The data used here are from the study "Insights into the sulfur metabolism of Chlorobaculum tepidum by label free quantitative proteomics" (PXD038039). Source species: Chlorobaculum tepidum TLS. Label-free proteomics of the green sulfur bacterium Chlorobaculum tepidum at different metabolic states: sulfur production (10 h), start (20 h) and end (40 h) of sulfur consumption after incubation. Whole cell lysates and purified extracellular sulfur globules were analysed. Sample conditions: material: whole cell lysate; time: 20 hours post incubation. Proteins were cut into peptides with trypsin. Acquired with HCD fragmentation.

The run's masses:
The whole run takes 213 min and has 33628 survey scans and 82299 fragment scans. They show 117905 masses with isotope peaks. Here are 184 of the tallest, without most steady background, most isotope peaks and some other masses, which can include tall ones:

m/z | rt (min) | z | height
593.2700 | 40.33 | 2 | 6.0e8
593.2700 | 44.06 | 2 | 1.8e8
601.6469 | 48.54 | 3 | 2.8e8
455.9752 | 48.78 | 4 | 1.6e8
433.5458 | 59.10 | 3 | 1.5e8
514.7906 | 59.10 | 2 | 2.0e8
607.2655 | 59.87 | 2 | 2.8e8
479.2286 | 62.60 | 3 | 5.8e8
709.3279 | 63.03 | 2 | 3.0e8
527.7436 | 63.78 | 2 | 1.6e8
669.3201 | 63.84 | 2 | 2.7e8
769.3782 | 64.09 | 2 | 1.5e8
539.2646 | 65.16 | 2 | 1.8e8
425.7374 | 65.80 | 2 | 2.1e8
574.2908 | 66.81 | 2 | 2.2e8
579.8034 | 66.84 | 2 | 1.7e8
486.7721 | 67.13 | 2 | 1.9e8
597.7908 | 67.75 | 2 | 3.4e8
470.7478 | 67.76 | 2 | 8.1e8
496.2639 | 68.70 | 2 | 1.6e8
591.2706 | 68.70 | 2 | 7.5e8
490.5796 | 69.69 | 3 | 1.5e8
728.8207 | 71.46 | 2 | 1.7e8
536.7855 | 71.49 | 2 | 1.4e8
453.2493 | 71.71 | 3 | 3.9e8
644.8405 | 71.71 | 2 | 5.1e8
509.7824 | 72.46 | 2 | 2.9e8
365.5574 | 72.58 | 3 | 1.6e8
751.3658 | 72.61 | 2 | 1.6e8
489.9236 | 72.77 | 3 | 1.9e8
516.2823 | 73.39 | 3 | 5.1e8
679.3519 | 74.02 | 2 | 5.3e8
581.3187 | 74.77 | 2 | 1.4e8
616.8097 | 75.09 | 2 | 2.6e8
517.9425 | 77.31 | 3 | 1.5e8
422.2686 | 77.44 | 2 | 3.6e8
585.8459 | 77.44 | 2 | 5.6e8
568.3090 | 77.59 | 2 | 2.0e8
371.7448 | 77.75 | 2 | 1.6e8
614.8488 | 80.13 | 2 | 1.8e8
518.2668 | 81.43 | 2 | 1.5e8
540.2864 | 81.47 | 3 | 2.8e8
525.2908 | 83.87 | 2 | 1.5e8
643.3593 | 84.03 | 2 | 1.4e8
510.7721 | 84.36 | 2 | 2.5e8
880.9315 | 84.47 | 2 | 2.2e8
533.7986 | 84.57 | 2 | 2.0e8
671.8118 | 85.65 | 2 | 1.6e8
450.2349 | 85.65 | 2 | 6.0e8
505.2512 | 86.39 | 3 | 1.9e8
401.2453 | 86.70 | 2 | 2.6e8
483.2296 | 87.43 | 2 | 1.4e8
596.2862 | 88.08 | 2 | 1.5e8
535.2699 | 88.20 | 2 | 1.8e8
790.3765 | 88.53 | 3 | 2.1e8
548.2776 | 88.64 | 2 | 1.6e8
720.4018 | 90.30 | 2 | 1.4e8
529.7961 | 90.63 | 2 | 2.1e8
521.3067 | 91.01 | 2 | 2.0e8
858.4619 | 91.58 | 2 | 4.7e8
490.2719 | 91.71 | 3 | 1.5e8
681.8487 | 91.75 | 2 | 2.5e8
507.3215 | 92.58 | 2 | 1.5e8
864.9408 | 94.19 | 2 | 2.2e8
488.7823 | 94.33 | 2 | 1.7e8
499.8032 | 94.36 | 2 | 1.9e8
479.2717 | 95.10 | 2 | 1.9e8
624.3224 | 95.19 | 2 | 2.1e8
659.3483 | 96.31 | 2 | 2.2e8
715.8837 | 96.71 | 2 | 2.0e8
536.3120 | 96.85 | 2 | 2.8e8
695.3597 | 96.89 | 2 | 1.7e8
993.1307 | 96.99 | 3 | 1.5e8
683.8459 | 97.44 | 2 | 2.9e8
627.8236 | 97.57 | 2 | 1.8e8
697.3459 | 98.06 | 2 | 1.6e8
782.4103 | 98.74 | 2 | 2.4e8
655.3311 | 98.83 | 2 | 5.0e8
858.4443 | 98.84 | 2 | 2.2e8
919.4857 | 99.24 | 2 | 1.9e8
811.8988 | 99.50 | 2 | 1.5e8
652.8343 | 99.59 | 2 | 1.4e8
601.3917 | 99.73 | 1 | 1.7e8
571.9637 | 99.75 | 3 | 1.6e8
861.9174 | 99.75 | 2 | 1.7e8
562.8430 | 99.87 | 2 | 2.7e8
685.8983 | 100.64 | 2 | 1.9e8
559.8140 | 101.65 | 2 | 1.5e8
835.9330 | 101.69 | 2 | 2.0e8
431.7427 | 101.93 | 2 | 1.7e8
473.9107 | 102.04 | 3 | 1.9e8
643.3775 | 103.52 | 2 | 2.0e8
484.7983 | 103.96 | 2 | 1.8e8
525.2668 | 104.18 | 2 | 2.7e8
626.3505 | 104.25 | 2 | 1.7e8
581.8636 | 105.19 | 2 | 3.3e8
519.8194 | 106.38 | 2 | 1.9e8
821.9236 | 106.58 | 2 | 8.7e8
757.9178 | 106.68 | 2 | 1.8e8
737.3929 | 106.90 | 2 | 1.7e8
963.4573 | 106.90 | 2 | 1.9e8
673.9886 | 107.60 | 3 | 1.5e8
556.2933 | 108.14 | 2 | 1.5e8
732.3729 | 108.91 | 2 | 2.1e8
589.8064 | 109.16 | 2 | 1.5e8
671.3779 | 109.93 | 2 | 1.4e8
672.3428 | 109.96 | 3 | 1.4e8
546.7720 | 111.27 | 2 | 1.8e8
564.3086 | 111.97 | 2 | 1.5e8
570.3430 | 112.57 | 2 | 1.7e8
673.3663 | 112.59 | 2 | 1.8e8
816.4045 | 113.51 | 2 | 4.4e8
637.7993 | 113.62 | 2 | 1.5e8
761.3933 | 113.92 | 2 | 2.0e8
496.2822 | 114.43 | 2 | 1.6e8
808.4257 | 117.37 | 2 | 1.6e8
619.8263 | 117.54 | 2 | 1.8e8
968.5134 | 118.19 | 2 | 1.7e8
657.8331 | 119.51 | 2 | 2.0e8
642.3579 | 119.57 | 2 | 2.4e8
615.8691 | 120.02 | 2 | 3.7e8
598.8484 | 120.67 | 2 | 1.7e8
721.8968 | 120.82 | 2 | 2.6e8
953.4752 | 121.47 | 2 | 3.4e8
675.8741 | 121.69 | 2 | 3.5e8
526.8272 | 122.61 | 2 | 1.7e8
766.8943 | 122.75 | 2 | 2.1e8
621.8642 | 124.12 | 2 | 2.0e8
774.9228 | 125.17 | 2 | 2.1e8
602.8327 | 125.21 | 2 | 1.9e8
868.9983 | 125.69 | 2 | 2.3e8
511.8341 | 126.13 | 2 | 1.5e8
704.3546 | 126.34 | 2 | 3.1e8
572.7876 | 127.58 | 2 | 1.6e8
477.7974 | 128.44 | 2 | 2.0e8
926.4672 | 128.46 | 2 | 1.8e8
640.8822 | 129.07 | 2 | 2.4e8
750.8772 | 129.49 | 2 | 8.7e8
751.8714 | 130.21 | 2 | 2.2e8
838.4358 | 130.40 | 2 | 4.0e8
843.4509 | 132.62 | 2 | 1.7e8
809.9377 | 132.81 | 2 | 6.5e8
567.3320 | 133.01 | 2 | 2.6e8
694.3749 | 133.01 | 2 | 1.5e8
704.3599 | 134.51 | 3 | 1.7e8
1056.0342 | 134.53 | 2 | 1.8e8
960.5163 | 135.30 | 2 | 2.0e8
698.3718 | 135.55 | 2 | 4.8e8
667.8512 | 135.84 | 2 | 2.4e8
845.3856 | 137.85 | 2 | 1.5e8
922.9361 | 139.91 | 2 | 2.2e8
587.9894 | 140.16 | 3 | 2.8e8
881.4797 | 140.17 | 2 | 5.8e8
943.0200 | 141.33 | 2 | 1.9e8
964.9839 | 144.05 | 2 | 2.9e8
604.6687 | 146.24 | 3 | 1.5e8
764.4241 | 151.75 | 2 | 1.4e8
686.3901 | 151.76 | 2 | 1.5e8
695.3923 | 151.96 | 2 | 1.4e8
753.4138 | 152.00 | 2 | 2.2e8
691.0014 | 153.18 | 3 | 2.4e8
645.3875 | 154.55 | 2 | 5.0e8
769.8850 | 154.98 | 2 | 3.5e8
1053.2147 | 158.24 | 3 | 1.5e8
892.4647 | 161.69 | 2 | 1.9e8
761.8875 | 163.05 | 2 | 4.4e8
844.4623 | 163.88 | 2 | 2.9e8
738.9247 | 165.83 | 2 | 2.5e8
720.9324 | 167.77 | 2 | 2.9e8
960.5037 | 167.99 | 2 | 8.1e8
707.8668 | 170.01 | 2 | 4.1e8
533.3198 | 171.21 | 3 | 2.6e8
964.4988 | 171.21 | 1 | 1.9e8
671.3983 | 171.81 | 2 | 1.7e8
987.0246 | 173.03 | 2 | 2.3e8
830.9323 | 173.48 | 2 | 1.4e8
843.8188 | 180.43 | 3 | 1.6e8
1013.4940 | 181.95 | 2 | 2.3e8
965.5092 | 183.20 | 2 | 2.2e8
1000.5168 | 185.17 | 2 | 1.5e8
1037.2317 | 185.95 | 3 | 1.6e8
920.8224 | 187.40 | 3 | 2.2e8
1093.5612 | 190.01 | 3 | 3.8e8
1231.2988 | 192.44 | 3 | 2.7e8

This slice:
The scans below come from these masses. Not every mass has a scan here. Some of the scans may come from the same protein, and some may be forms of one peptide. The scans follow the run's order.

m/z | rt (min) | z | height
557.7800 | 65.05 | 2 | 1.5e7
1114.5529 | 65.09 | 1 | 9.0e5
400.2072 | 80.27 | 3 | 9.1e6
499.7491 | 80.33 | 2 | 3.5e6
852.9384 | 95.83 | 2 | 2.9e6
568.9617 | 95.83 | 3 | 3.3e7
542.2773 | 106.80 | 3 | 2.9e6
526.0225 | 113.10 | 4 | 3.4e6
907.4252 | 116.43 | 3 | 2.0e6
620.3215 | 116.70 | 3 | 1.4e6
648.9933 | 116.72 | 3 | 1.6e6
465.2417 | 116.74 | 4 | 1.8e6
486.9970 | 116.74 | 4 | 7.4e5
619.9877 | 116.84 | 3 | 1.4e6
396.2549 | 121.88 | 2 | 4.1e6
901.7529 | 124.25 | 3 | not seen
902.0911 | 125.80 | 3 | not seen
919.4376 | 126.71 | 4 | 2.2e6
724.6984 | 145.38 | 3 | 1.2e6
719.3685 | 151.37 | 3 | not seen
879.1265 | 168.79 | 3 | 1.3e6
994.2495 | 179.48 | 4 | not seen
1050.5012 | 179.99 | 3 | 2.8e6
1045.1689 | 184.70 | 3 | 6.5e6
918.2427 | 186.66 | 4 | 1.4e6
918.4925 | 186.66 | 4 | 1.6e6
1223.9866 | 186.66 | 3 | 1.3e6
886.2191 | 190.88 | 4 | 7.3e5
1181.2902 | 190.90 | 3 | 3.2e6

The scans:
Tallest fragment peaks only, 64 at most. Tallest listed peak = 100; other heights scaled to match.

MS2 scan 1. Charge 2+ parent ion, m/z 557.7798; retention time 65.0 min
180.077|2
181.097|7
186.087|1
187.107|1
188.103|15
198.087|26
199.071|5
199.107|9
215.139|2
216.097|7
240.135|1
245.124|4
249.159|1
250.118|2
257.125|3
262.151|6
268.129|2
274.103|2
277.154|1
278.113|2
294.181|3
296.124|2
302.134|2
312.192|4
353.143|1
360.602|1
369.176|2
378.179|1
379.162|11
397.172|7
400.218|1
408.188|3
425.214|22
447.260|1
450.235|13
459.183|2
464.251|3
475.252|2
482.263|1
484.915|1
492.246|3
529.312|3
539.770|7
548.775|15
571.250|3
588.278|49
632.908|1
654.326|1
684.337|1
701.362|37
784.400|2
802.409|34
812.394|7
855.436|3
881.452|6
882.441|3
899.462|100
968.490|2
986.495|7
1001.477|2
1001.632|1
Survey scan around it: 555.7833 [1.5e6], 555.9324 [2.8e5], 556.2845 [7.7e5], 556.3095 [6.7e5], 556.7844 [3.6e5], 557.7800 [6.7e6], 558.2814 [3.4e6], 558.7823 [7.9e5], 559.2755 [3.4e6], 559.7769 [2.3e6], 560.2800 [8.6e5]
Peak labels: 181.097 is int(PT-H2O), 188.103 is a2, 198.087 is b2-H2O, 199.071 is b2-NH3, 199.107 is int(PT), 215.139 is int(TL), 216.097 is b2, 245.124 is y2-NH3, 249.159 is int(LY-CO), 262.151 is y2, 277.154 is int(LY), 294.181 is int(PTL-H2O), 296.124 is b3-NH3, 312.192 is int(PTL), 397.172 is b4-NH3, 408.188 is y3-NH3, 425.214 is y3, 450.235 is y7²⁺, 475.252 is int(PTLY), 548.775 is precursor-H2O²⁺, 571.250 is y4-NH3, 588.278 is y4, 684.337 is y5-NH3, 701.362 is y5, 784.400 is y6-H2O, 802.409 is y6, 881.452 is y7-H2O, 882.441 is y7-NH3, 899.462 is y7, 968.490 is y8-H2O, 986.495 is y8
Best candidate: QSPTLYYSR (near certain, 99%)

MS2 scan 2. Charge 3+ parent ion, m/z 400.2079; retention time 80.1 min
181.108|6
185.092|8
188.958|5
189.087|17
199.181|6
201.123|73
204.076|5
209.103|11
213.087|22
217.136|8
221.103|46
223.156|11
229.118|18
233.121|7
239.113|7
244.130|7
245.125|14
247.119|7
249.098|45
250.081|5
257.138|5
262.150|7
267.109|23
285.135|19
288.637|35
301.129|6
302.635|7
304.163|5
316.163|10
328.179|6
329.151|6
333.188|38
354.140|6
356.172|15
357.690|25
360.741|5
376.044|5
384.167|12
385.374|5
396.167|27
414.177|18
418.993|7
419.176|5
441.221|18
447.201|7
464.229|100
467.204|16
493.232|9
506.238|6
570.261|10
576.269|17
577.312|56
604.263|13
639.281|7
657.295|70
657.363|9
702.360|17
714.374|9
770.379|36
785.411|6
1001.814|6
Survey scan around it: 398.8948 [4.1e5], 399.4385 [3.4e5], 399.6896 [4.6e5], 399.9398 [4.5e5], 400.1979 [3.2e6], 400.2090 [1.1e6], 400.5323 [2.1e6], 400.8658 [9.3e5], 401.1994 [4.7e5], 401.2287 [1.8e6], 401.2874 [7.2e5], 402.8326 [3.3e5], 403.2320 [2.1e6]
Peak labels: 201.123 is b2, 304.163 is y2, 329.151 is y5²⁺, 354.140 is int(SEH), 441.221 is y3, 570.261 is y4, 639.281 is y5-H2O, 657.295 is y5, 770.379 is y6
Best candidate: SLDLISEHER (near certain, 99%)
Likely co-fragmented peptide: EHFAHLMASR, charge 3, m/z 400.20; its peaks: 262.150 is y2, 267.109 is b2, 333.188 is y3, 414.177 is b3, 464.229 is y4, 577.312 is y5, 714.374 is y6, 785.411 is y7

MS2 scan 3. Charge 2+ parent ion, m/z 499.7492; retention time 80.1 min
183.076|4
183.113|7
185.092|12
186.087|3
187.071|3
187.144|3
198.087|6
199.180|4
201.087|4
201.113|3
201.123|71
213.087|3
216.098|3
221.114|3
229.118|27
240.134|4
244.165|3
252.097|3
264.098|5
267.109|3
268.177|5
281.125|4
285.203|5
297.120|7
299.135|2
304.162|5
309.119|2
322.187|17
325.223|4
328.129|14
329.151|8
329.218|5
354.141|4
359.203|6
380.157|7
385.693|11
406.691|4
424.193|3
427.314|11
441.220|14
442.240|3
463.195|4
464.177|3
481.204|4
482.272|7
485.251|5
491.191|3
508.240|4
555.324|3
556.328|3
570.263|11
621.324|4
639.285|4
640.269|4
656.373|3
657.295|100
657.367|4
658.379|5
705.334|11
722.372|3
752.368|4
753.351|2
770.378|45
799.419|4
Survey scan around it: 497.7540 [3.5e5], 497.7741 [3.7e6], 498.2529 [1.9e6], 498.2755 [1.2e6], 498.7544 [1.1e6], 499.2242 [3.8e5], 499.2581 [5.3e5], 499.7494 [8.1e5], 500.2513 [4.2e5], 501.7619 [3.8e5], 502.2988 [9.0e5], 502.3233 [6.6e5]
Relative to scan 2, the neutral mass is about 200.12 Da lighter. Recurring here: that scan's y2, y3, y4, y5, y5²⁺ and y6.
Peak labels: 201.123 is a2, 229.118 is b2, 267.109 is int(EH), 304.162 is y2, 329.151 is y5²⁺, 354.141 is int(SEH), 385.693 is y6²⁺, 424.193 is y3-NH3, 441.220 is y3, 442.240 is y7²⁺, 570.263 is y4, 639.285 is y5-H2O, 640.269 is y5-NH3, 657.295 is y5, 752.368 is y6-H2O, 753.351 is y6-NH3, 770.378 is y6
Best candidate: DLISEHER (near certain, 99%)

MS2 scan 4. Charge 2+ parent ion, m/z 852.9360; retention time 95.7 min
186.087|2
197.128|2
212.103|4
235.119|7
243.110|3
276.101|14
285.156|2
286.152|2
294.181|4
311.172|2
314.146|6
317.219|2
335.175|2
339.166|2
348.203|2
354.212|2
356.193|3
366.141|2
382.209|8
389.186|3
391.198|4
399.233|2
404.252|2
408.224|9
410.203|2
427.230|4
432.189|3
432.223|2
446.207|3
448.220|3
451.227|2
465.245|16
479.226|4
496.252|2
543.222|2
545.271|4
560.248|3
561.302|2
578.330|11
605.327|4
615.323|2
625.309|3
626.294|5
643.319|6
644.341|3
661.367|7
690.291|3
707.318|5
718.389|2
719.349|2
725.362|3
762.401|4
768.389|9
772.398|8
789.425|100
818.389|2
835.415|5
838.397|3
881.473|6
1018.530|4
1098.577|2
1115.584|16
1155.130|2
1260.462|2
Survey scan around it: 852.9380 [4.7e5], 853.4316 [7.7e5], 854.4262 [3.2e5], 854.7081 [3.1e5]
Peak labels: 317.219 is y3, 339.166 is b4-NH3, 356.193 is b4, 399.233 is a5, 404.252 is y4, 410.203 is b5-NH3, 427.230 is b5, 605.327 is y7, 768.389 is y8, 881.473 is y9, 1018.530 is y10, 1115.584 is y11
Best candidate: LGANAYPHLYGGSSGLK (near certain, 99%)

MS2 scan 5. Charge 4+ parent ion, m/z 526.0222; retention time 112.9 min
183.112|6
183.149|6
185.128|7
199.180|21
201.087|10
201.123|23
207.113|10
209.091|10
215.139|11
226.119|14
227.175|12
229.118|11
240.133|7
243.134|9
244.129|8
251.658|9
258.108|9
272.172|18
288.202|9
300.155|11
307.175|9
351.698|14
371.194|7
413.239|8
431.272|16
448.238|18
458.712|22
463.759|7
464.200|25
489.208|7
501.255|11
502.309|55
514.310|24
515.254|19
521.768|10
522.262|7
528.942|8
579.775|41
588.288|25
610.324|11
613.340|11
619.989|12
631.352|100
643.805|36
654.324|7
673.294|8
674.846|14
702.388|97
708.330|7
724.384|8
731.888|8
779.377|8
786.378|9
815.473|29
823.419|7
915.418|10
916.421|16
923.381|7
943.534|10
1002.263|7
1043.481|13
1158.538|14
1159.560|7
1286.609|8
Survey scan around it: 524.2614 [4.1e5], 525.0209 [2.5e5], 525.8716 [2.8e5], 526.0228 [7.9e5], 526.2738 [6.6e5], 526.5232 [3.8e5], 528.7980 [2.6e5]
Peak labels: 185.128 is int(LA), 201.087 is b4-NH3²⁺, 201.123 is int(DL-CO), 215.139 is int(LE-CO), 226.119 is b2-H2O, 229.118 is int(DL), 243.134 is int(LE), 244.129 is b2, 251.658 is y4²⁺, 258.108 is int(EQ), 307.175 is y5-H2O²⁺, 351.698 is y6²⁺, 371.194 is int(LEQ), 431.272 is y3, 458.712 is b8²⁺, 463.759 is y8-NH3²⁺, 502.309 is y4, 515.254 is b9²⁺, 521.768 is precursor-NH3⁴⁺, 528.942 is y13³⁺, 579.775 is b10²⁺, 613.340 is y5-H2O, 619.989 is y16³⁺, 631.352 is y5, 643.805 is b11²⁺, 654.324 is b6, 702.388 is y6, 724.384 is y12²⁺, 815.473 is y7, 916.421 is b8, 943.534 is y8, 1158.538 is b10, 1286.609 is b11
Best candidate: DKSSVHFDLEQLAEAQKR (near certain, 99%)

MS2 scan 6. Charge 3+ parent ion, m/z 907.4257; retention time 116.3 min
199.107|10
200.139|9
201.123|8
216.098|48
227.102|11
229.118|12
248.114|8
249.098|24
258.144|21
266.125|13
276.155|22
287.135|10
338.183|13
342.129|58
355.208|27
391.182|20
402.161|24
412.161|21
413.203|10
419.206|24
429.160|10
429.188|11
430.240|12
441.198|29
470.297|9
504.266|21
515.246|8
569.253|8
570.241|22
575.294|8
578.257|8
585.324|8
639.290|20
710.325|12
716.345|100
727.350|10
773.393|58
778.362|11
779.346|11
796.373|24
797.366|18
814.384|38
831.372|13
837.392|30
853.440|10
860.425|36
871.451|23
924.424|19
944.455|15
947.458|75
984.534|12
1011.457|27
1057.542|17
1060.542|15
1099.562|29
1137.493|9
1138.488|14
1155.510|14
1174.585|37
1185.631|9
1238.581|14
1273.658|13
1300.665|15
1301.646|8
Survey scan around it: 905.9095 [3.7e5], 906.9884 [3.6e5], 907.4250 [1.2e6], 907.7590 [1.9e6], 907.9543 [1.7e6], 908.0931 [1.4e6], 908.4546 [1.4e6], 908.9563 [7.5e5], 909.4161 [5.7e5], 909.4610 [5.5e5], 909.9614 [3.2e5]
Peak labels: 248.114 is b2-H2O, 249.098 is b2-NH3, 266.125 is b2, 342.129 is int(PED), 355.208 is y3-CH4SO, 412.161 is b3-NH3, 419.206 is y3, 429.160 is int(SPED), 429.188 is b3, 441.198 is int(PEDV), 569.253 is b10-H2O²⁺, 570.241 is int(PEDVE), 575.294 is y5-CH4SO, 578.257 is b10²⁺, 639.290 is y5, 710.325 is b6-NH3, 727.350 is b6, 773.393 is y7-CH4SO, 796.373 is b7-H2O, 814.384 is b7, 837.392 is y7, 860.425 is y8-CH4SO, 924.424 is y8, 947.458 is y9-CH4SO, 1011.457 is y9, 1060.542 is y10-CH4SO, 1137.493 is b10-H2O, 1138.488 is b10-NH3, 1155.510 is b10, 1174.585 is y11-CH4SO, 1238.581 is y11, 1273.658 is y12-CH4SO
Best candidate: QHYINASPEDVEVNLSSPTGYPM(ox)R (very likely, 90%)

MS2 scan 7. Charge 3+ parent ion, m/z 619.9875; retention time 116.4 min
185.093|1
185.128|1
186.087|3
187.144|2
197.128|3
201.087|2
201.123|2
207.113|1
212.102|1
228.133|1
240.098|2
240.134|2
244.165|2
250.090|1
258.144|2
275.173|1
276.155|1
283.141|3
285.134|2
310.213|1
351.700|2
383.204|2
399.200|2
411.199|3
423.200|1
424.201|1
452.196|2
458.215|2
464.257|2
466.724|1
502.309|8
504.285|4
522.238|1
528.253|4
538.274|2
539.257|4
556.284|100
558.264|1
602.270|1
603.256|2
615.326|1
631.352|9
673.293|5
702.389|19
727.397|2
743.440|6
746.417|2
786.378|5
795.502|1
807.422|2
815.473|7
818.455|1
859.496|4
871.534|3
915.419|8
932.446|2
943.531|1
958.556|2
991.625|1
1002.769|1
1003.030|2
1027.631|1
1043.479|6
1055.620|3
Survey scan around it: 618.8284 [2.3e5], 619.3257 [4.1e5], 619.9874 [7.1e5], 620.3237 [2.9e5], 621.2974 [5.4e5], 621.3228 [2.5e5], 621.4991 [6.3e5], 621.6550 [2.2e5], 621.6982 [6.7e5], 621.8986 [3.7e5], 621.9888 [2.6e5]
Relative to scan 5, the neutral mass is about 243.12 Da lighter. Shared peaks include scan 5's y4, y5, y6, y6²⁺, y7 and y8. Shifted by that mass, divided by the ion's charge: that scan's b6 to 411.199 (b4 here), b8 to 673.293 (b6 here), b10 to 915.419 (b8 here), b10²⁺ to 458.215 (b8²⁺ here), b11 to 1043.479 (b9 here).
Peak labels: 351.700 is y6²⁺, 383.204 is a4, 411.199 is b4, 458.215 is b8²⁺, 502.309 is y4, 522.238 is b9²⁺, 558.264 is b5, 631.352 is y5, 673.293 is b6, 702.389 is y6, 786.378 is b7, 815.473 is y7, 915.419 is b8, 943.531 is y8, 1043.479 is b9
Best candidate: SSVHFDLEQLAEAQKR (near certain, 99%)

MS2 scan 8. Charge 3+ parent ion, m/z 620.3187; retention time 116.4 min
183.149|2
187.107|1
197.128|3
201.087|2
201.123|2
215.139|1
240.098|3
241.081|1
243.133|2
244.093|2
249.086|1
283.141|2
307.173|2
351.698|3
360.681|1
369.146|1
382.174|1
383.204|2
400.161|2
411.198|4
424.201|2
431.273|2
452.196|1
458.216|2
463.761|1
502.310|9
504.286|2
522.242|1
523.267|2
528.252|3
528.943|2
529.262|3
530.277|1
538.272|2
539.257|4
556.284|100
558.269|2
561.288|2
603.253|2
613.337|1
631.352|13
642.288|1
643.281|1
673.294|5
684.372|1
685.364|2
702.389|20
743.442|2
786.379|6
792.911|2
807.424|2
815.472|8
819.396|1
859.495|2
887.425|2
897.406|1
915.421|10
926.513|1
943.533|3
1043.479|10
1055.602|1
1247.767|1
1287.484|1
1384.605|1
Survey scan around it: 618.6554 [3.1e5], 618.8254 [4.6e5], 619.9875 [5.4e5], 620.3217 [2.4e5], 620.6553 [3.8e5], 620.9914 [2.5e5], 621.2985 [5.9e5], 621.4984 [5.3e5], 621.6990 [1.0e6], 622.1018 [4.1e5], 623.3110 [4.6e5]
Peak labels: 307.173 is y5-H2O²⁺, 351.698 is y6²⁺, 383.204 is a4, 400.161 is int(HFD), 411.198 is b4, 431.273 is y3, 458.216 is b8²⁺, 463.761 is y8-NH3²⁺, 502.310 is y4, 522.242 is b9²⁺, 528.943 is y13³⁺, 558.269 is b5, 613.337 is y5-H2O, 631.352 is y5, 673.294 is b6, 684.372 is y6-H2O, 685.364 is y6-NH3, 702.389 is y6, 786.379 is b7, 792.911 is y13²⁺, 815.472 is y7, 887.425 is a8, 897.406 is b8-H2O, 915.421 is b8, 926.513 is y8-NH3, 943.533 is y8, 1043.479 is b9
Best candidate: SSVHFDLEQLAEAQKR as its M+1 isotope (near certain, 99%)

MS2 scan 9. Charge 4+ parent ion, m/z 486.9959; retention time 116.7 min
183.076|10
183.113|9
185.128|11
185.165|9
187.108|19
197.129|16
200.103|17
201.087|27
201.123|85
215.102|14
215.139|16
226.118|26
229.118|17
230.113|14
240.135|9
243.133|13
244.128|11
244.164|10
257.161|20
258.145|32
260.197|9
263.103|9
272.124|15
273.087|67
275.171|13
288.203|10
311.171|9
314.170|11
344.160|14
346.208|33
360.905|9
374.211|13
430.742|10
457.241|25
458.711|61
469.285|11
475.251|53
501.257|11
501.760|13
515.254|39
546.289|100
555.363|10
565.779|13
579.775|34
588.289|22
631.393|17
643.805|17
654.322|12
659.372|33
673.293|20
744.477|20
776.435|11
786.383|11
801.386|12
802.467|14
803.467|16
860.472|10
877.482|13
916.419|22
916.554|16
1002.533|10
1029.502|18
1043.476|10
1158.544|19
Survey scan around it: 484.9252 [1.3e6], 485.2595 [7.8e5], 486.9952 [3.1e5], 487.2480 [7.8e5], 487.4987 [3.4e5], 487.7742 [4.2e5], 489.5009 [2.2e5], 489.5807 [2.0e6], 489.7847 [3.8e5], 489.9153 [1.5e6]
Relative to scan 5, this peptide measures about 156.11 Da lighter. The peaks in common include that scan's b2, b6, b8, b8²⁺, b9²⁺, b10, b10²⁺ and b11²⁺. Moved by the same mass: that scan's y3 to 275.171 (y2 here), y4 to 346.208 (y3 here), y5 to 475.251 (y4 here), y6 to 546.289 (y5 here), y7 to 659.372 (y6 here).
Peak labels: 185.128 is int(LA), 187.108 is int(SV), 200.103 is int(AQ), 201.087 is b4-NH3²⁺, 201.123 is int(DL-CO), 215.139 is int(LE-CO), 226.118 is b2-H2O, 229.118 is int(DL), 243.133 is int(LE), 244.128 is b2, 257.161 is y2-H2O, 258.145 is y2-NH3, 263.103 is int(FD), 272.124 is int(AEA), 275.171 is y2, 314.170 is int(LAE), 346.208 is y3, 457.241 is y4-H2O, 458.711 is b8²⁺, 475.251 is y4, 515.254 is b9²⁺, 546.289 is y5, 579.775 is b10²⁺, 643.805 is b11²⁺, 654.322 is b6, 659.372 is y6, 801.386 is b7, 916.419 is b8, 1029.502 is b9, 1158.544 is b10
Best candidate: DKSSVHFDLEQLAEAQK (near certain, 99%)

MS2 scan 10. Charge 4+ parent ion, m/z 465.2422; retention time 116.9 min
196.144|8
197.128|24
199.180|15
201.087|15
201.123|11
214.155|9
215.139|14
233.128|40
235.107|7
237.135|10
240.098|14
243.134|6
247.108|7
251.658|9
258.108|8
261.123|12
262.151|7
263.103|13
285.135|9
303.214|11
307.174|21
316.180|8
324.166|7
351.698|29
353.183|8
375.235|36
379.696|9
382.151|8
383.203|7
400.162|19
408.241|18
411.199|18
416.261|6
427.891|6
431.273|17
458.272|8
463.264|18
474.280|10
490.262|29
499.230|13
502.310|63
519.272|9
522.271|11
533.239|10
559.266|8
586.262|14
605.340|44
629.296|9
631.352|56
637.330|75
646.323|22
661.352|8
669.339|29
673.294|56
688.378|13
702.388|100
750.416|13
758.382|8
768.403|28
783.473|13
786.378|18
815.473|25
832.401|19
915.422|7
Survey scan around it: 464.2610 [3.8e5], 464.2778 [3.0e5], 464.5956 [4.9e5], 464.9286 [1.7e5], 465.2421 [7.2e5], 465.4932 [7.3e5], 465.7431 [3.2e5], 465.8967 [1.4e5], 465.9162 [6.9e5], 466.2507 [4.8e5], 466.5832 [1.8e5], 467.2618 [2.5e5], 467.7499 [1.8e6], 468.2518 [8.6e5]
Same neutral mass as scan 7, at another charge. Recurring here: that scan's b6, b7, b8, y4, y5, y6, y6²⁺ and y7.
Peak labels: 251.658 is y4²⁺, 303.214 is y2, 307.174 is y5-H2O²⁺, 316.180 is y5²⁺, 324.166 is int(SVH), 351.698 is y6²⁺, 383.203 is a4, 400.162 is int(HFD), 408.241 is y7²⁺, 411.199 is b4, 431.273 is y3, 463.264 is y8-H2O²⁺, 499.230 is int(VHFD), 502.310 is y4, 631.352 is y5, 673.294 is b6, 702.388 is y6, 758.382 is a7, 786.378 is b7, 815.473 is y7, 915.422 is b8
Best candidate: SSVHFDLEQLAEAQKR (near certain, 99%)

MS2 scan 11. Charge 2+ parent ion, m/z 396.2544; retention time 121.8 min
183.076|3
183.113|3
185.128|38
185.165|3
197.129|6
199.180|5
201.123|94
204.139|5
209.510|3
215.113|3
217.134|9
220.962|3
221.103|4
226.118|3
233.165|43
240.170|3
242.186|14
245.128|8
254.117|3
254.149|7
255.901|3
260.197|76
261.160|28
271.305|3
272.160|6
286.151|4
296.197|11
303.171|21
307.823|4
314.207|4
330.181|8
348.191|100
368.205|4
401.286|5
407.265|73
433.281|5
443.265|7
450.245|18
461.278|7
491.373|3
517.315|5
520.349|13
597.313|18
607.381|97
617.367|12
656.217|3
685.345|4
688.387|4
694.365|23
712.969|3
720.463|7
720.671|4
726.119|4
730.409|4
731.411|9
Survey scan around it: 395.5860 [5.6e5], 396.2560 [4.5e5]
Peak labels: 185.128 is b2, 242.186 is y2-H2O, 254.149 is b3-H2O, 260.197 is y2, 272.160 is b3, 296.197 is int(LSI-H2O), 314.207 is int(LSI), 330.181 is int(SIF-H2O), 348.191 is int(SIF), 407.265 is y3, 461.278 is int(LSIF), 520.349 is y4, 607.381 is y5, 720.463 is y6
Best candidate: ALSIFLK (near certain, 99%)

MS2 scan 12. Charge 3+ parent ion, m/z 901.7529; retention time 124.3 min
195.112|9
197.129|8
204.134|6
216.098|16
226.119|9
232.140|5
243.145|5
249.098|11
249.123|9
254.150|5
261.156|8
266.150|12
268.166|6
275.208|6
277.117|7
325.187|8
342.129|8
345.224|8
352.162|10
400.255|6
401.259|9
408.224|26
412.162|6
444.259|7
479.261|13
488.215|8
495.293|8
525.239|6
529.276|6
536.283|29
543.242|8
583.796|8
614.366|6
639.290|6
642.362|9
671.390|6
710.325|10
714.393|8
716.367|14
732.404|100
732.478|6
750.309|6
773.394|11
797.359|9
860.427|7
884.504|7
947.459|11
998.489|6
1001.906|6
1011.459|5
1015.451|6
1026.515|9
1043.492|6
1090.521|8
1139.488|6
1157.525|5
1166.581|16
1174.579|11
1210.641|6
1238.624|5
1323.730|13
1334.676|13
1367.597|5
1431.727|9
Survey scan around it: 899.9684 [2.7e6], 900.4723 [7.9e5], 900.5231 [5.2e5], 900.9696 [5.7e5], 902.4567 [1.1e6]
Compared with scan 6, the neutral mass is about 17.02 Da lighter. Recurring here: scan 6's y9. Shifted by that mass: that scan's b3 to 412.162, b6 to 710.325, b7 to 797.359.
Peak labels: 249.098 is b2, 412.162 is b3, 639.290 is b5, 710.325 is b6, 773.394 is y7-CH4SO, 797.359 is b7, 860.427 is y8-CH4SO, 947.459 is y9-CH4SO, 1011.459 is y9, 1174.579 is y11-CH4SO
Best candidate: (pyro)-QHYINASPEDVEVNLSSPTGYPM(ox)R (very likely, 90%)

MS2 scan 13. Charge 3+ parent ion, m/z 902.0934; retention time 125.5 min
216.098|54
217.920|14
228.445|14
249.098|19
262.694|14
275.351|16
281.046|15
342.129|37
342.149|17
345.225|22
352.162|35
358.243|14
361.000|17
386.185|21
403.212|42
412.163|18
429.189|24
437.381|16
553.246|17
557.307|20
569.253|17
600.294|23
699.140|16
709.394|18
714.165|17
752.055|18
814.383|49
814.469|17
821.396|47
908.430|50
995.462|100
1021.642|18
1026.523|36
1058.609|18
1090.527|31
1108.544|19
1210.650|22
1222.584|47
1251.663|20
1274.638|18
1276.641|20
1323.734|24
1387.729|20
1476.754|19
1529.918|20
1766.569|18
Relative to scan 6, this peptide measures about 16.00 Da lighter. The peaks in common include that scan's b3 and b7. Shifted by that mass: scan 6's y3 to 403.212, y7 to 821.396, y8 to 908.430, y9 to 995.462, y11 to 1222.584.
Peak labels: 249.098 is b2-NH3, 342.129 is int(PED), 386.185 is y3-NH3, 403.212 is y3, 412.163 is b3-NH3, 429.189 is b3, 569.253 is b10-H2O²⁺, 814.383 is b7, 821.396 is y7, 908.430 is y8, 995.462 is y9, 1090.527 is y10-H2O, 1108.544 is y10, 1222.584 is y11
Best candidate: QHYINASPEDVEVNLSSPTGYPMR (very likely, 90%)

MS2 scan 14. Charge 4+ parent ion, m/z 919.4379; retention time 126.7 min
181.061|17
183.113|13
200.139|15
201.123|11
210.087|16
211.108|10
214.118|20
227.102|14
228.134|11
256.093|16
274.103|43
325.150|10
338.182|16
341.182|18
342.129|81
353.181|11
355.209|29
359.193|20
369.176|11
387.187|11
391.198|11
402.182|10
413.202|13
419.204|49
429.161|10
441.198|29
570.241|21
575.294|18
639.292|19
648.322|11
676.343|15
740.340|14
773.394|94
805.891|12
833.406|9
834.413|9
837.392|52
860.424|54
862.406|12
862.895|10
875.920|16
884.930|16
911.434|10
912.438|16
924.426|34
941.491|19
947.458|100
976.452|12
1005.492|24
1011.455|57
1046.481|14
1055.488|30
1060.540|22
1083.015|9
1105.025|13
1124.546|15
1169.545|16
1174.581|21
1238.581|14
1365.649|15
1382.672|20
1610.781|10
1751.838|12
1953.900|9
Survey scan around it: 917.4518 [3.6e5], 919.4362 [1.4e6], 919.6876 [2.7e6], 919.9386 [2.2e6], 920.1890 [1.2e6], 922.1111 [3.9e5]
Relative to scan 6, the neutral mass is about 954.47 Da heavier. Shared peaks include scan 6's y3, y5, y7, y8, y9 and y11. Moved by the same mass, divided by the ion's charge: scan 6's b10²⁺ to 1055.488 (b19²⁺ here).
Peak labels: 256.093 is b3-H2O, 274.103 is b3, 342.129 is int(PDE), 355.209 is y3-CH4SO, 359.193 is a4, 369.176 is b4-H2O, 387.187 is b4, 391.198 is int(YIN), 402.182 is y3-NH3, 419.204 is y3, 429.161 is int(SPED), 441.198 is int(PDEV), 570.241 is int(PEDVE), 575.294 is y5-CH4SO, 639.292 is y5, 676.343 is y6-CH4SO, 740.340 is y6, 773.394 is y7-CH4SO, 805.891 is b14²⁺, 837.392 is y7, 860.424 is y8-CH4SO, 875.920 is b16-H2O²⁺, 884.930 is b16²⁺, 924.426 is y8, 947.458 is y9-CH4SO, 1011.455 is y9, 1046.481 is b19-H2O²⁺, 1055.488 is b19²⁺, 1060.540 is y10-CH4SO, 1105.025 is b20²⁺, 1124.546 is y10, 1169.545 is b21²⁺, 1174.581 is y11-CH4SO, 1238.581 is y11, 1365.649 is b12-H2O, 1610.781 is b14, 1751.838 is b16-NH3
Best candidate: ESGLPDEVKQHYINASPEDVEVNLSSPTGYPM(ox)R (very likely, 90%)

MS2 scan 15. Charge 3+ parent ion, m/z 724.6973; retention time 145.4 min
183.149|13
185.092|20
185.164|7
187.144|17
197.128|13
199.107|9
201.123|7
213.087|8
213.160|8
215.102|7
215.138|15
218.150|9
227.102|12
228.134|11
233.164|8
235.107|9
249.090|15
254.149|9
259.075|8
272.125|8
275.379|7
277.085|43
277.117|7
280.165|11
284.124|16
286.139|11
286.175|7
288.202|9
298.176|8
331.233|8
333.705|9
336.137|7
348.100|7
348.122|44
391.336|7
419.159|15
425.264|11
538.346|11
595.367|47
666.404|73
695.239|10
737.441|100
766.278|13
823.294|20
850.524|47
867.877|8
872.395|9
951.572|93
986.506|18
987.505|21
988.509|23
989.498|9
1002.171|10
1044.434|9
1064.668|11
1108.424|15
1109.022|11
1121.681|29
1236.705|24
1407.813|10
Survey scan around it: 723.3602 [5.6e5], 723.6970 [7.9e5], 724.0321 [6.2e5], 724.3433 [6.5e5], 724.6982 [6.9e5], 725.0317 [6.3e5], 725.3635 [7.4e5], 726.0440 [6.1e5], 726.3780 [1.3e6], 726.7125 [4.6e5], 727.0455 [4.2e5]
Peak labels: 187.144 is int(IT-CO), 197.128 is int(IT-H2O), 213.087 is b2-CH4SO, 215.138 is int(IT), 249.090 is a2, 259.075 is b2-H2O, 272.125 is int(EAA), 277.085 is b2, 284.124 is b3-CH4SO, 286.139 is int(GID), 286.175 is int(TLA), 288.202 is y2, 333.705 is y6²⁺, 348.122 is b3, 419.159 is b4, 425.264 is y3, 538.346 is y4, 595.367 is y5, 666.404 is y6, 695.239 is b6, 737.441 is y7, 766.278 is b7, 823.294 is b8, 850.524 is y8, 951.572 is y9, 1044.434 is b11-CH4SO, 1108.424 is b11, 1121.681 is y11, 1236.705 is y12
Best candidate: M(ox)EAAM(ox)EAGIDGITLAAGLHLR (near certain, 99%)

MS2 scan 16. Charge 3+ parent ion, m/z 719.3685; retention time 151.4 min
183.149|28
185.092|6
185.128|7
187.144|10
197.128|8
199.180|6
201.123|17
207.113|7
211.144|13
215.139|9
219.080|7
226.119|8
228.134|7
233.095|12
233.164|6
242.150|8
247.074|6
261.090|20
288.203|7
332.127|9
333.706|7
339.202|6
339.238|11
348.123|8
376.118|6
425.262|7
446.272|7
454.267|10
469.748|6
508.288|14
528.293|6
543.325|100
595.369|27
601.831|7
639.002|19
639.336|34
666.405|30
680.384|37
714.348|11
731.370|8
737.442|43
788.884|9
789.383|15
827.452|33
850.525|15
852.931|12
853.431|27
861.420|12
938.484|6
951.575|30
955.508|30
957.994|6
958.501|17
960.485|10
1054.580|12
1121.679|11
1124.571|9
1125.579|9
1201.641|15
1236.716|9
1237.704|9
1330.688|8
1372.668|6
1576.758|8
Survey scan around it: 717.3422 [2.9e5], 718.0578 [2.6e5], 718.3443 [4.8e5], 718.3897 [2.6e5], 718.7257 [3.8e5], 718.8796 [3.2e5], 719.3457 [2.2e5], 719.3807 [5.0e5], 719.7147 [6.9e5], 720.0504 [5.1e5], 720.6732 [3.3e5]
Compared with scan 15, this peptide measures about 15.99 Da lighter. The peaks in common include scan 15's y5, y6, y6²⁺, y7, y8, y9, y11 and y12. Shifted by that mass: that scan's b3 to 332.127.
Peak labels: 233.095 is a2, 242.150 is int(AGI), 261.090 is b2, 288.203 is y2, 332.127 is b3, 333.706 is y6²⁺, 348.123 is int(AM(ox)E), 425.262 is y3, 595.369 is y5, 666.405 is y6, 737.442 is y7, 850.525 is y8, 951.575 is y9, 1121.679 is y11, 1236.716 is y12
Best candidate: MEAAM(ox)EAGIDGITLAAGLHLR (near certain, 98%)

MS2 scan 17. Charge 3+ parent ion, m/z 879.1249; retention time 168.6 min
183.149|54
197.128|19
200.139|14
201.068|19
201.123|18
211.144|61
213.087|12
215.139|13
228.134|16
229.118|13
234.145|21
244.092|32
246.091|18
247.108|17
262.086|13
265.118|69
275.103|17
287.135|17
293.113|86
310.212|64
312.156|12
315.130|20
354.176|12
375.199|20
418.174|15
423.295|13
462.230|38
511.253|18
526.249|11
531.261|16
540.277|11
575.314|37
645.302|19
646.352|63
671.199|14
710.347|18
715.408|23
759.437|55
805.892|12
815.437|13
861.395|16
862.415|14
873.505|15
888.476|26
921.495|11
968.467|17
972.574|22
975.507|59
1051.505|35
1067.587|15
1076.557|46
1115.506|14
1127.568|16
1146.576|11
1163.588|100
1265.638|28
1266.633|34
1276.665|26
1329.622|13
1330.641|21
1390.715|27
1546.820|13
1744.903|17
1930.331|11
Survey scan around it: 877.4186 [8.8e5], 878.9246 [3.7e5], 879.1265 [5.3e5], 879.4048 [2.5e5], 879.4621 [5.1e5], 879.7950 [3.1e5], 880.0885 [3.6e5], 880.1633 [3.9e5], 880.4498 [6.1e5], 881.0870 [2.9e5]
Peak labels: 183.149 is int(IP-CO), 200.139 is int(NI-CO), 201.123 is int(IS), 211.144 is int(IP), 228.134 is int(NI), 262.086 is int(GGM(ox)), 265.118 is a2, 275.103 is b2-H2O, 287.135 is y2-NH3, 293.113 is b2, 310.212 is int(PIV), 375.199 is y3, 418.174 is int(M(ox)GVN), 423.295 is int(IPIV), 462.230 is y4, 575.314 is y5, 646.352 is y6, 715.408 is b6, 759.437 is y7, 888.476 is y8, 975.507 is y9, 1076.557 is y10, 1146.576 is b11, 1163.588 is y11, 1276.665 is y12, 1390.715 is y13, 1546.820 is y15
Best candidate: EYIPIVIGGM(ox)GVNISTSELALSAER (near certain, 99%)

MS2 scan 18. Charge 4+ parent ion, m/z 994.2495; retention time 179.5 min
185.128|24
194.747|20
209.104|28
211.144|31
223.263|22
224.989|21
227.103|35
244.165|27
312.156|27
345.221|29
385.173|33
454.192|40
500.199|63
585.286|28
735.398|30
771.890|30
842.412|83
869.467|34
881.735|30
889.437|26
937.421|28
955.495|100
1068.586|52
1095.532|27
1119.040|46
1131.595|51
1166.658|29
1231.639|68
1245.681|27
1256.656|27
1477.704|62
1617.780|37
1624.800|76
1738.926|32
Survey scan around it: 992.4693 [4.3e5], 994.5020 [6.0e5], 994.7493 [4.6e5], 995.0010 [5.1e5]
Peak labels: 211.144 is int(LP), 385.173 is int(PSAE), 500.199 is int(PSAED), 842.412 is y7, 869.467 is b15²⁺, 955.495 is y8, 1068.586 is y9, 1119.040 is y19²⁺, 1166.658 is b10, 1231.639 is y10, 1477.704 is y12, 1624.800 is y13
Best candidate: LKETVNRLPDGSWQLPSAEDIFMDYLLSENHSIR (toss-up, 60%)

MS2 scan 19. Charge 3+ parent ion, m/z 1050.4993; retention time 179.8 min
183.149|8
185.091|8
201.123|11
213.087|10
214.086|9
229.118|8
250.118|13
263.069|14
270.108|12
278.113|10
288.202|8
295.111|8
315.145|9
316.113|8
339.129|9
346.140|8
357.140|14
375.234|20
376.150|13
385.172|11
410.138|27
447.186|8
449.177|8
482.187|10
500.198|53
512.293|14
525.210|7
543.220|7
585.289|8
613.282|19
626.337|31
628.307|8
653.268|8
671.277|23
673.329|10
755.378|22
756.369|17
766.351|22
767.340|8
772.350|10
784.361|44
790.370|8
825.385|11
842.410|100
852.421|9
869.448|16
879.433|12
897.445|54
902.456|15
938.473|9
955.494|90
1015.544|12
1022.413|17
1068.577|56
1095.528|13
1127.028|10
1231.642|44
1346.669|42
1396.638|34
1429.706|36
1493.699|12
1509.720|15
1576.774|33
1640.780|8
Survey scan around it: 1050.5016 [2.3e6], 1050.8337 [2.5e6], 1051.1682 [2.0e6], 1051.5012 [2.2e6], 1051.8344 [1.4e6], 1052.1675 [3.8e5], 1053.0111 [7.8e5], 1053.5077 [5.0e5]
Peak labels: 183.149 is a2, 185.091 is int(PS), 201.123 is int(LS), 213.087 is int(PD), 229.118 is int(DI), 263.069 is int(M(ox)D), 270.108 is int(PDG), 288.202 is y2, 295.111 is int(FM(ox)), 315.145 is int(WQ), 316.113 is int(AED), 357.140 is int(PDGS), 375.234 is y3, 385.172 is int(PSAE), 410.138 is int(FM(ox)D), 500.198 is int(PSAED), 512.293 is y4, 543.220 is int(PDGSW), 613.282 is int(PSAEDI), 626.337 is y5, 671.277 is int(PDGSWQ), 755.378 is y6, 756.369 is a7, 766.351 is b7-H2O, 767.340 is b7-NH3, 784.361 is b7, 825.385 is y7-NH3, 842.410 is y7, 869.448 is a8, 879.433 is b8-H2O, 897.445 is b8, 938.473 is y8-NH3, 955.494 is y8, 1068.577 is y9, 1127.028 is y19²⁺, 1231.642 is y10, 1346.669 is y11, 1396.638 is b13, 1429.706 is y12-CH4SO, 1493.699 is y12, 1509.720 is b14, 1576.774 is y13-CH4SO, 1640.780 is y13
Best candidate: LPDGSWQLPSAEDIFM(ox)DYLLSENHSIR (near certain, 98%)

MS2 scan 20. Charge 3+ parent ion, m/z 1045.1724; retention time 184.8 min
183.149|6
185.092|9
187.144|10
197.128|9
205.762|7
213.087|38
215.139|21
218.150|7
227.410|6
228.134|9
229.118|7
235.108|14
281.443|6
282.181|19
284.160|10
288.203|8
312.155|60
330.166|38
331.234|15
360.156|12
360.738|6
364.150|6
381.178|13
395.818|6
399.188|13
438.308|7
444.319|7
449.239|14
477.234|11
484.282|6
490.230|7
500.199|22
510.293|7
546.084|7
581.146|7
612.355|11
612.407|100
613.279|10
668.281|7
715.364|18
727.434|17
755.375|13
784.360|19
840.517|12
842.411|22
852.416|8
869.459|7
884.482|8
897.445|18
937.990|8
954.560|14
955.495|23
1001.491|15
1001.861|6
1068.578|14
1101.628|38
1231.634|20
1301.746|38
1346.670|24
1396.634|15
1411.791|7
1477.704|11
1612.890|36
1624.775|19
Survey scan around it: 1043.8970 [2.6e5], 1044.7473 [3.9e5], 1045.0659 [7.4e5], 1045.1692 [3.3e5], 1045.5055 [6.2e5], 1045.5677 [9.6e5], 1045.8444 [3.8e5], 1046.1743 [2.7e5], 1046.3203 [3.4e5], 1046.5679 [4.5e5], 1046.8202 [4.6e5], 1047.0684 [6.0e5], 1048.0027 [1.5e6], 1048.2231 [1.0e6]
Relative to scan 19, this peptide measures about 15.98 Da lighter. The peaks in common include scan 19's b13, y2, y6, y7, y8, y9, y10 and y11. Shifted by that mass: scan 19's y12 to 1477.704, y13 to 1624.775.
Peak labels: 183.149 is a2, 288.203 is y2, 312.155 is int(LSE-H2O), 330.166 is int(LSE), 500.199 is int(PSAED), 613.279 is int(PSAEDI), 755.375 is y6, 784.360 is b7, 842.411 is y7, 897.445 is b8, 955.495 is y8, 1068.578 is y9, 1231.634 is y10, 1346.670 is y11, 1396.634 is b13, 1477.704 is y12, 1624.775 is y13
Best candidate: LPDGSWQLPSAEDIFMDYLLSENHSIR (very likely, 90%)

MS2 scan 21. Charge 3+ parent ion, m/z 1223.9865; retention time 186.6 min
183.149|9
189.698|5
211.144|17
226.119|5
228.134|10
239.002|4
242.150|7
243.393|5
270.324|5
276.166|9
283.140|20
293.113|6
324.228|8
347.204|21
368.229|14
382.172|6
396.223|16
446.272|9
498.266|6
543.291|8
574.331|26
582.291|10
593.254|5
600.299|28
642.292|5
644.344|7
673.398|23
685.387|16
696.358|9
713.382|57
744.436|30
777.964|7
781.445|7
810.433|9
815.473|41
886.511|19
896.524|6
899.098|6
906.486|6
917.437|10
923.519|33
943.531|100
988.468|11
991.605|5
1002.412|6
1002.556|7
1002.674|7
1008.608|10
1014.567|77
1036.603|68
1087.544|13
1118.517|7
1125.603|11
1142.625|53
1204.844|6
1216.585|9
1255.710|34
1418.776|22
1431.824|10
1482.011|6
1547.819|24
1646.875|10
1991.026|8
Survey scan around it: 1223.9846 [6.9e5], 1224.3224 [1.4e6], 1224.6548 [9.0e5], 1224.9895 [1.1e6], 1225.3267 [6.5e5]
Peak labels: 183.149 is int(IP-CO), 211.144 is int(IP), 226.119 is int(PAG), 228.134 is int(NL), 242.150 is int(LQ), 276.166 is y2, 283.140 is int(PAGG), 293.113 is int(EY), 324.228 is int(IPI), 347.204 is y3, 396.223 is int(PAGGI), 446.272 is y4, 543.291 is int(PAGGIF), 574.331 is y5, 582.291 is b5-H2O, 600.299 is b5, 673.398 is y6, 685.387 is a6, 696.358 is b6-NH3, 713.382 is b6, 744.436 is y7, 810.433 is b7, 815.473 is y8, 886.511 is y9, 906.486 is b8-NH3, 923.519 is b8, 943.531 is y10, 1008.608 is a9, 1014.567 is y11, 1036.603 is b9, 1125.603 is y12-NH3, 1142.625 is y12, 1255.710 is y13, 1418.776 is y14, 1431.824 is b14, 1547.819 is y15, 1646.875 is y16, 1991.026 is y20
Best candidate: KENLDIPIIPAGGIFTGTDAVEYLQAGAAAVQVATR (near certain, 99%)

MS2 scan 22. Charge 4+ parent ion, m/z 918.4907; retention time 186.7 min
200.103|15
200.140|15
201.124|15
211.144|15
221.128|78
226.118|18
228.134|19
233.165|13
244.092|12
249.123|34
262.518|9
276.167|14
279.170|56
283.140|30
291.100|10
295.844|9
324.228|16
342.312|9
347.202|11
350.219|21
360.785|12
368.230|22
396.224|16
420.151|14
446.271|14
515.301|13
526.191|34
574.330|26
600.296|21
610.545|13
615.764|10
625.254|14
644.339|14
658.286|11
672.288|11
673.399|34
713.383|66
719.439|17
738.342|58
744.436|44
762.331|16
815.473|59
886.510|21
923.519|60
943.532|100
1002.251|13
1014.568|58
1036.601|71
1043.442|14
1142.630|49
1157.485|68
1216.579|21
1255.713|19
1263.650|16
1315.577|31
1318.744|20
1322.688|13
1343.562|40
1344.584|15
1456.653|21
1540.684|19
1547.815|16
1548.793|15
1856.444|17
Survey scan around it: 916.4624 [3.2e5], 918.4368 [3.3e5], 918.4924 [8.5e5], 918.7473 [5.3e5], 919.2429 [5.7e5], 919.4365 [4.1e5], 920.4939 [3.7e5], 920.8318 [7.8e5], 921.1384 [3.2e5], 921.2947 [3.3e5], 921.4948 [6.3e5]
Peak labels: 200.103 is int(QA), 200.140 is int(NL-CO), 211.144 is int(IP), 221.128 is int(FT-CO), 226.118 is int(PAG), 228.134 is int(NL), 244.092 is int(EN), 249.123 is int(FT), 276.167 is y2, 283.140 is int(PAGG), 324.228 is int(IPI), 347.202 is y3, 396.224 is int(PAGGI), 446.271 is y4, 574.330 is y5, 600.296 is b5, 673.399 is y6, 713.383 is b6, 744.436 is y7, 815.473 is y8, 886.510 is y9, 923.519 is b8, 943.532 is y10, 1014.568 is y11, 1036.601 is b9, 1142.630 is y12, 1255.713 is y13, 1318.744 is b13, 1547.815 is y15
Best candidate: KENLDIPIIPAGGIFTGTDAVEYLQAGAAAVQVATR as its M+1 isotope (near certain, 99%)

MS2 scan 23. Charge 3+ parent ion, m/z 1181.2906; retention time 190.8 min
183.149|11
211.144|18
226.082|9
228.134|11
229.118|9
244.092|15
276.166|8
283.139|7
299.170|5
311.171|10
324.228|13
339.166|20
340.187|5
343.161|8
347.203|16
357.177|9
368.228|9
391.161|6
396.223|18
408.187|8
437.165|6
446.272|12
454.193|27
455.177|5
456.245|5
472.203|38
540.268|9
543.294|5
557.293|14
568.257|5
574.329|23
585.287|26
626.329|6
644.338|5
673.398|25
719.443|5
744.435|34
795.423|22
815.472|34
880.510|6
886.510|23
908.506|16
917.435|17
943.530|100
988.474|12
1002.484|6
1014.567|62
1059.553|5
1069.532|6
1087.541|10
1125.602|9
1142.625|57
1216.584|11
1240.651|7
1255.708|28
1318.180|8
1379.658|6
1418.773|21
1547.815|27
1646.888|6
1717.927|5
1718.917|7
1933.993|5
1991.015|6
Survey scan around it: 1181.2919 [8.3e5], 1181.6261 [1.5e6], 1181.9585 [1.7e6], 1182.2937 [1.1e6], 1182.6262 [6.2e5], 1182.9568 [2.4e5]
Relative to scan 21, the neutral mass is about 128.09 Da lighter. Recurring here: scan 21's y10, y11, y12, y13, y14, y15, y16 and y20. Shifted by that mass: that scan's b5 to 472.203 (b4 here), b6 to 585.287 (b5 here), b8 to 795.423 (b7 here), b9 to 908.506 (b8 here).
Peak labels: 183.149 is int(IP-CO), 211.144 is int(IP), 226.082 is b2-H2O, 228.134 is int(NL), 229.118 is int(LD), 244.092 is b2, 276.166 is y2, 283.139 is int(PAGG), 299.170 is int(AVQ), 324.228 is int(IPI), 339.166 is b3-H2O, 343.161 is int(NLD), 347.203 is y3, 357.177 is b3, 396.223 is int(PAGGI), 446.272 is y4, 454.193 is b4-H2O, 455.177 is b4-NH3, 456.245 is int(NLDI), 472.203 is b4, 543.294 is int(PAGGIF), 557.293 is a5, 568.257 is b5-NH3, 574.329 is y5, 585.287 is b5, 673.398 is y6, 744.435 is y7, 795.423 is b7, 815.472 is y8, 880.510 is a8, 886.510 is y9, 908.506 is b8, 943.530 is y10, 1014.567 is y11, 1125.602 is y12-NH3, 1142.625 is y12, 1255.708 is y13, 1418.773 is y14, 1547.815 is y15, 1646.888 is y16, 1717.927 is y17, 1718.917 is y17 M+1, 1933.993 is y19, 1991.015 is y20
Best candidate: ENLDIPIIPAGGIFTGTDAVEYLQAGAAAVQVATR (near certain, 99%)

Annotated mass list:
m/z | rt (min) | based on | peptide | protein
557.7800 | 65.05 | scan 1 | QSPTLYYSR | Uncharacterized protein (Q8KFC9)
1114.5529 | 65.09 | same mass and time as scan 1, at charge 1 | QSPTLYYSR | Uncharacterized protein (Q8KFC9)
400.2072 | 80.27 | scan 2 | SLDLISEHER | Uncharacterized protein (Q8KFC9)
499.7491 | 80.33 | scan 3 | DLISEHER | Uncharacterized protein (Q8KFC9)
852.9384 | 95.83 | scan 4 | LGANAYPHLYGGSSGLK | csmE
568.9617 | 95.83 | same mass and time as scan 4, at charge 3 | LGANAYPHLYGGSSGLK | csmE
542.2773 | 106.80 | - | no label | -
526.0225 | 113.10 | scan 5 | DKSSVHFDLEQLAEAQKR | Uncharacterized protein (Q8KFC9)
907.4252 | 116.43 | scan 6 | QHYINASPEDVEVNLSSPTGYPM(ox)R | Uncharacterized protein (Q8KFC9)
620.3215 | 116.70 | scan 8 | SSVHFDLEQLAEAQKR as its M+1 isotope | Uncharacterized protein (Q8KFC9)
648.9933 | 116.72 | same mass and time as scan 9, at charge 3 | DKSSVHFDLEQLAEAQK | Uncharacterized protein (Q8KFC9)
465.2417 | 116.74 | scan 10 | SSVHFDLEQLAEAQKR | Uncharacterized protein (Q8KFC9)
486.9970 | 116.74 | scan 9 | DKSSVHFDLEQLAEAQK | Uncharacterized protein (Q8KFC9)
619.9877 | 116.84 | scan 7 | SSVHFDLEQLAEAQKR | Uncharacterized protein (Q8KFC9)
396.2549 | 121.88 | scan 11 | ALSIFLK | Uncharacterized protein (Q8KFC9)
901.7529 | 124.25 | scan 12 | (pyro)-QHYINASPEDVEVNLSSPTGYPM(ox)R | Uncharacterized protein (Q8KFC9)
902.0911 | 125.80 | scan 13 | QHYINASPEDVEVNLSSPTGYPMR | Uncharacterized protein (Q8KFC9)
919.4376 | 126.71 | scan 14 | ESGLPDEVKQHYINASPEDVEVNLSSPTGYPM(ox)R | Uncharacterized protein (Q8KFC9)
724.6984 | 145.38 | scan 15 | M(ox)EAAM(ox)EAGIDGITLAAGLHLR | Uncharacterized protein (Q8KFC9)
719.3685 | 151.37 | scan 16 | MEAAM(ox)EAGIDGITLAAGLHLR | Uncharacterized protein (Q8KFC9)
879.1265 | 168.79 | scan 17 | EYIPIVIGGM(ox)GVNISTSELALSAER | Uncharacterized protein (Q8KFC9)
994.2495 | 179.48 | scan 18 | LKETVNRLPDGSWQLPSAEDIFMDYLLSENHSIR (uncertain) | Uncharacterized protein (Q8KFC9), if the peptide is right
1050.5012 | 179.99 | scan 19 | LPDGSWQLPSAEDIFM(ox)DYLLSENHSIR | Uncharacterized protein (Q8KFC9)
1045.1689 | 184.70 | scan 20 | LPDGSWQLPSAEDIFMDYLLSENHSIR | Uncharacterized protein (Q8KFC9)
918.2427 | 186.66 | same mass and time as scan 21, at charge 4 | KENLDIPIIPAGGIFTGTDAVEYLQAGAAAVQVATR | Uncharacterized protein (Q8KFC9)
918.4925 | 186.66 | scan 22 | KENLDIPIIPAGGIFTGTDAVEYLQAGAAAVQVATR as its M+1 isotope | Uncharacterized protein (Q8KFC9)
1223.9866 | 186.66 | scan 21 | KENLDIPIIPAGGIFTGTDAVEYLQAGAAAVQVATR | Uncharacterized protein (Q8KFC9)
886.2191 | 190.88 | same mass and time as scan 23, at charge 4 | ENLDIPIIPAGGIFTGTDAVEYLQAGAAAVQVATR | Uncharacterized protein (Q8KFC9)
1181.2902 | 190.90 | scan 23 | ENLDIPIIPAGGIFTGTDAVEYLQAGAAAVQVATR | Uncharacterized protein (Q8KFC9)

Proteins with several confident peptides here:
- Scans 1, 2, 3, 5, 6, 7, 8, 9, 10, 11, 12, 13, 14, 15, 16, 17, 19, 20, 21, 22 and 23: 14 peptides of Uncharacterized protein (CT0398, Q8KFC9). These scans cover residues 14-38, 78-95, 131-161, 176-182, 230-265, 271-303, 307-315 and 386-412 of its 420 residues. Scan 18 may belong here too.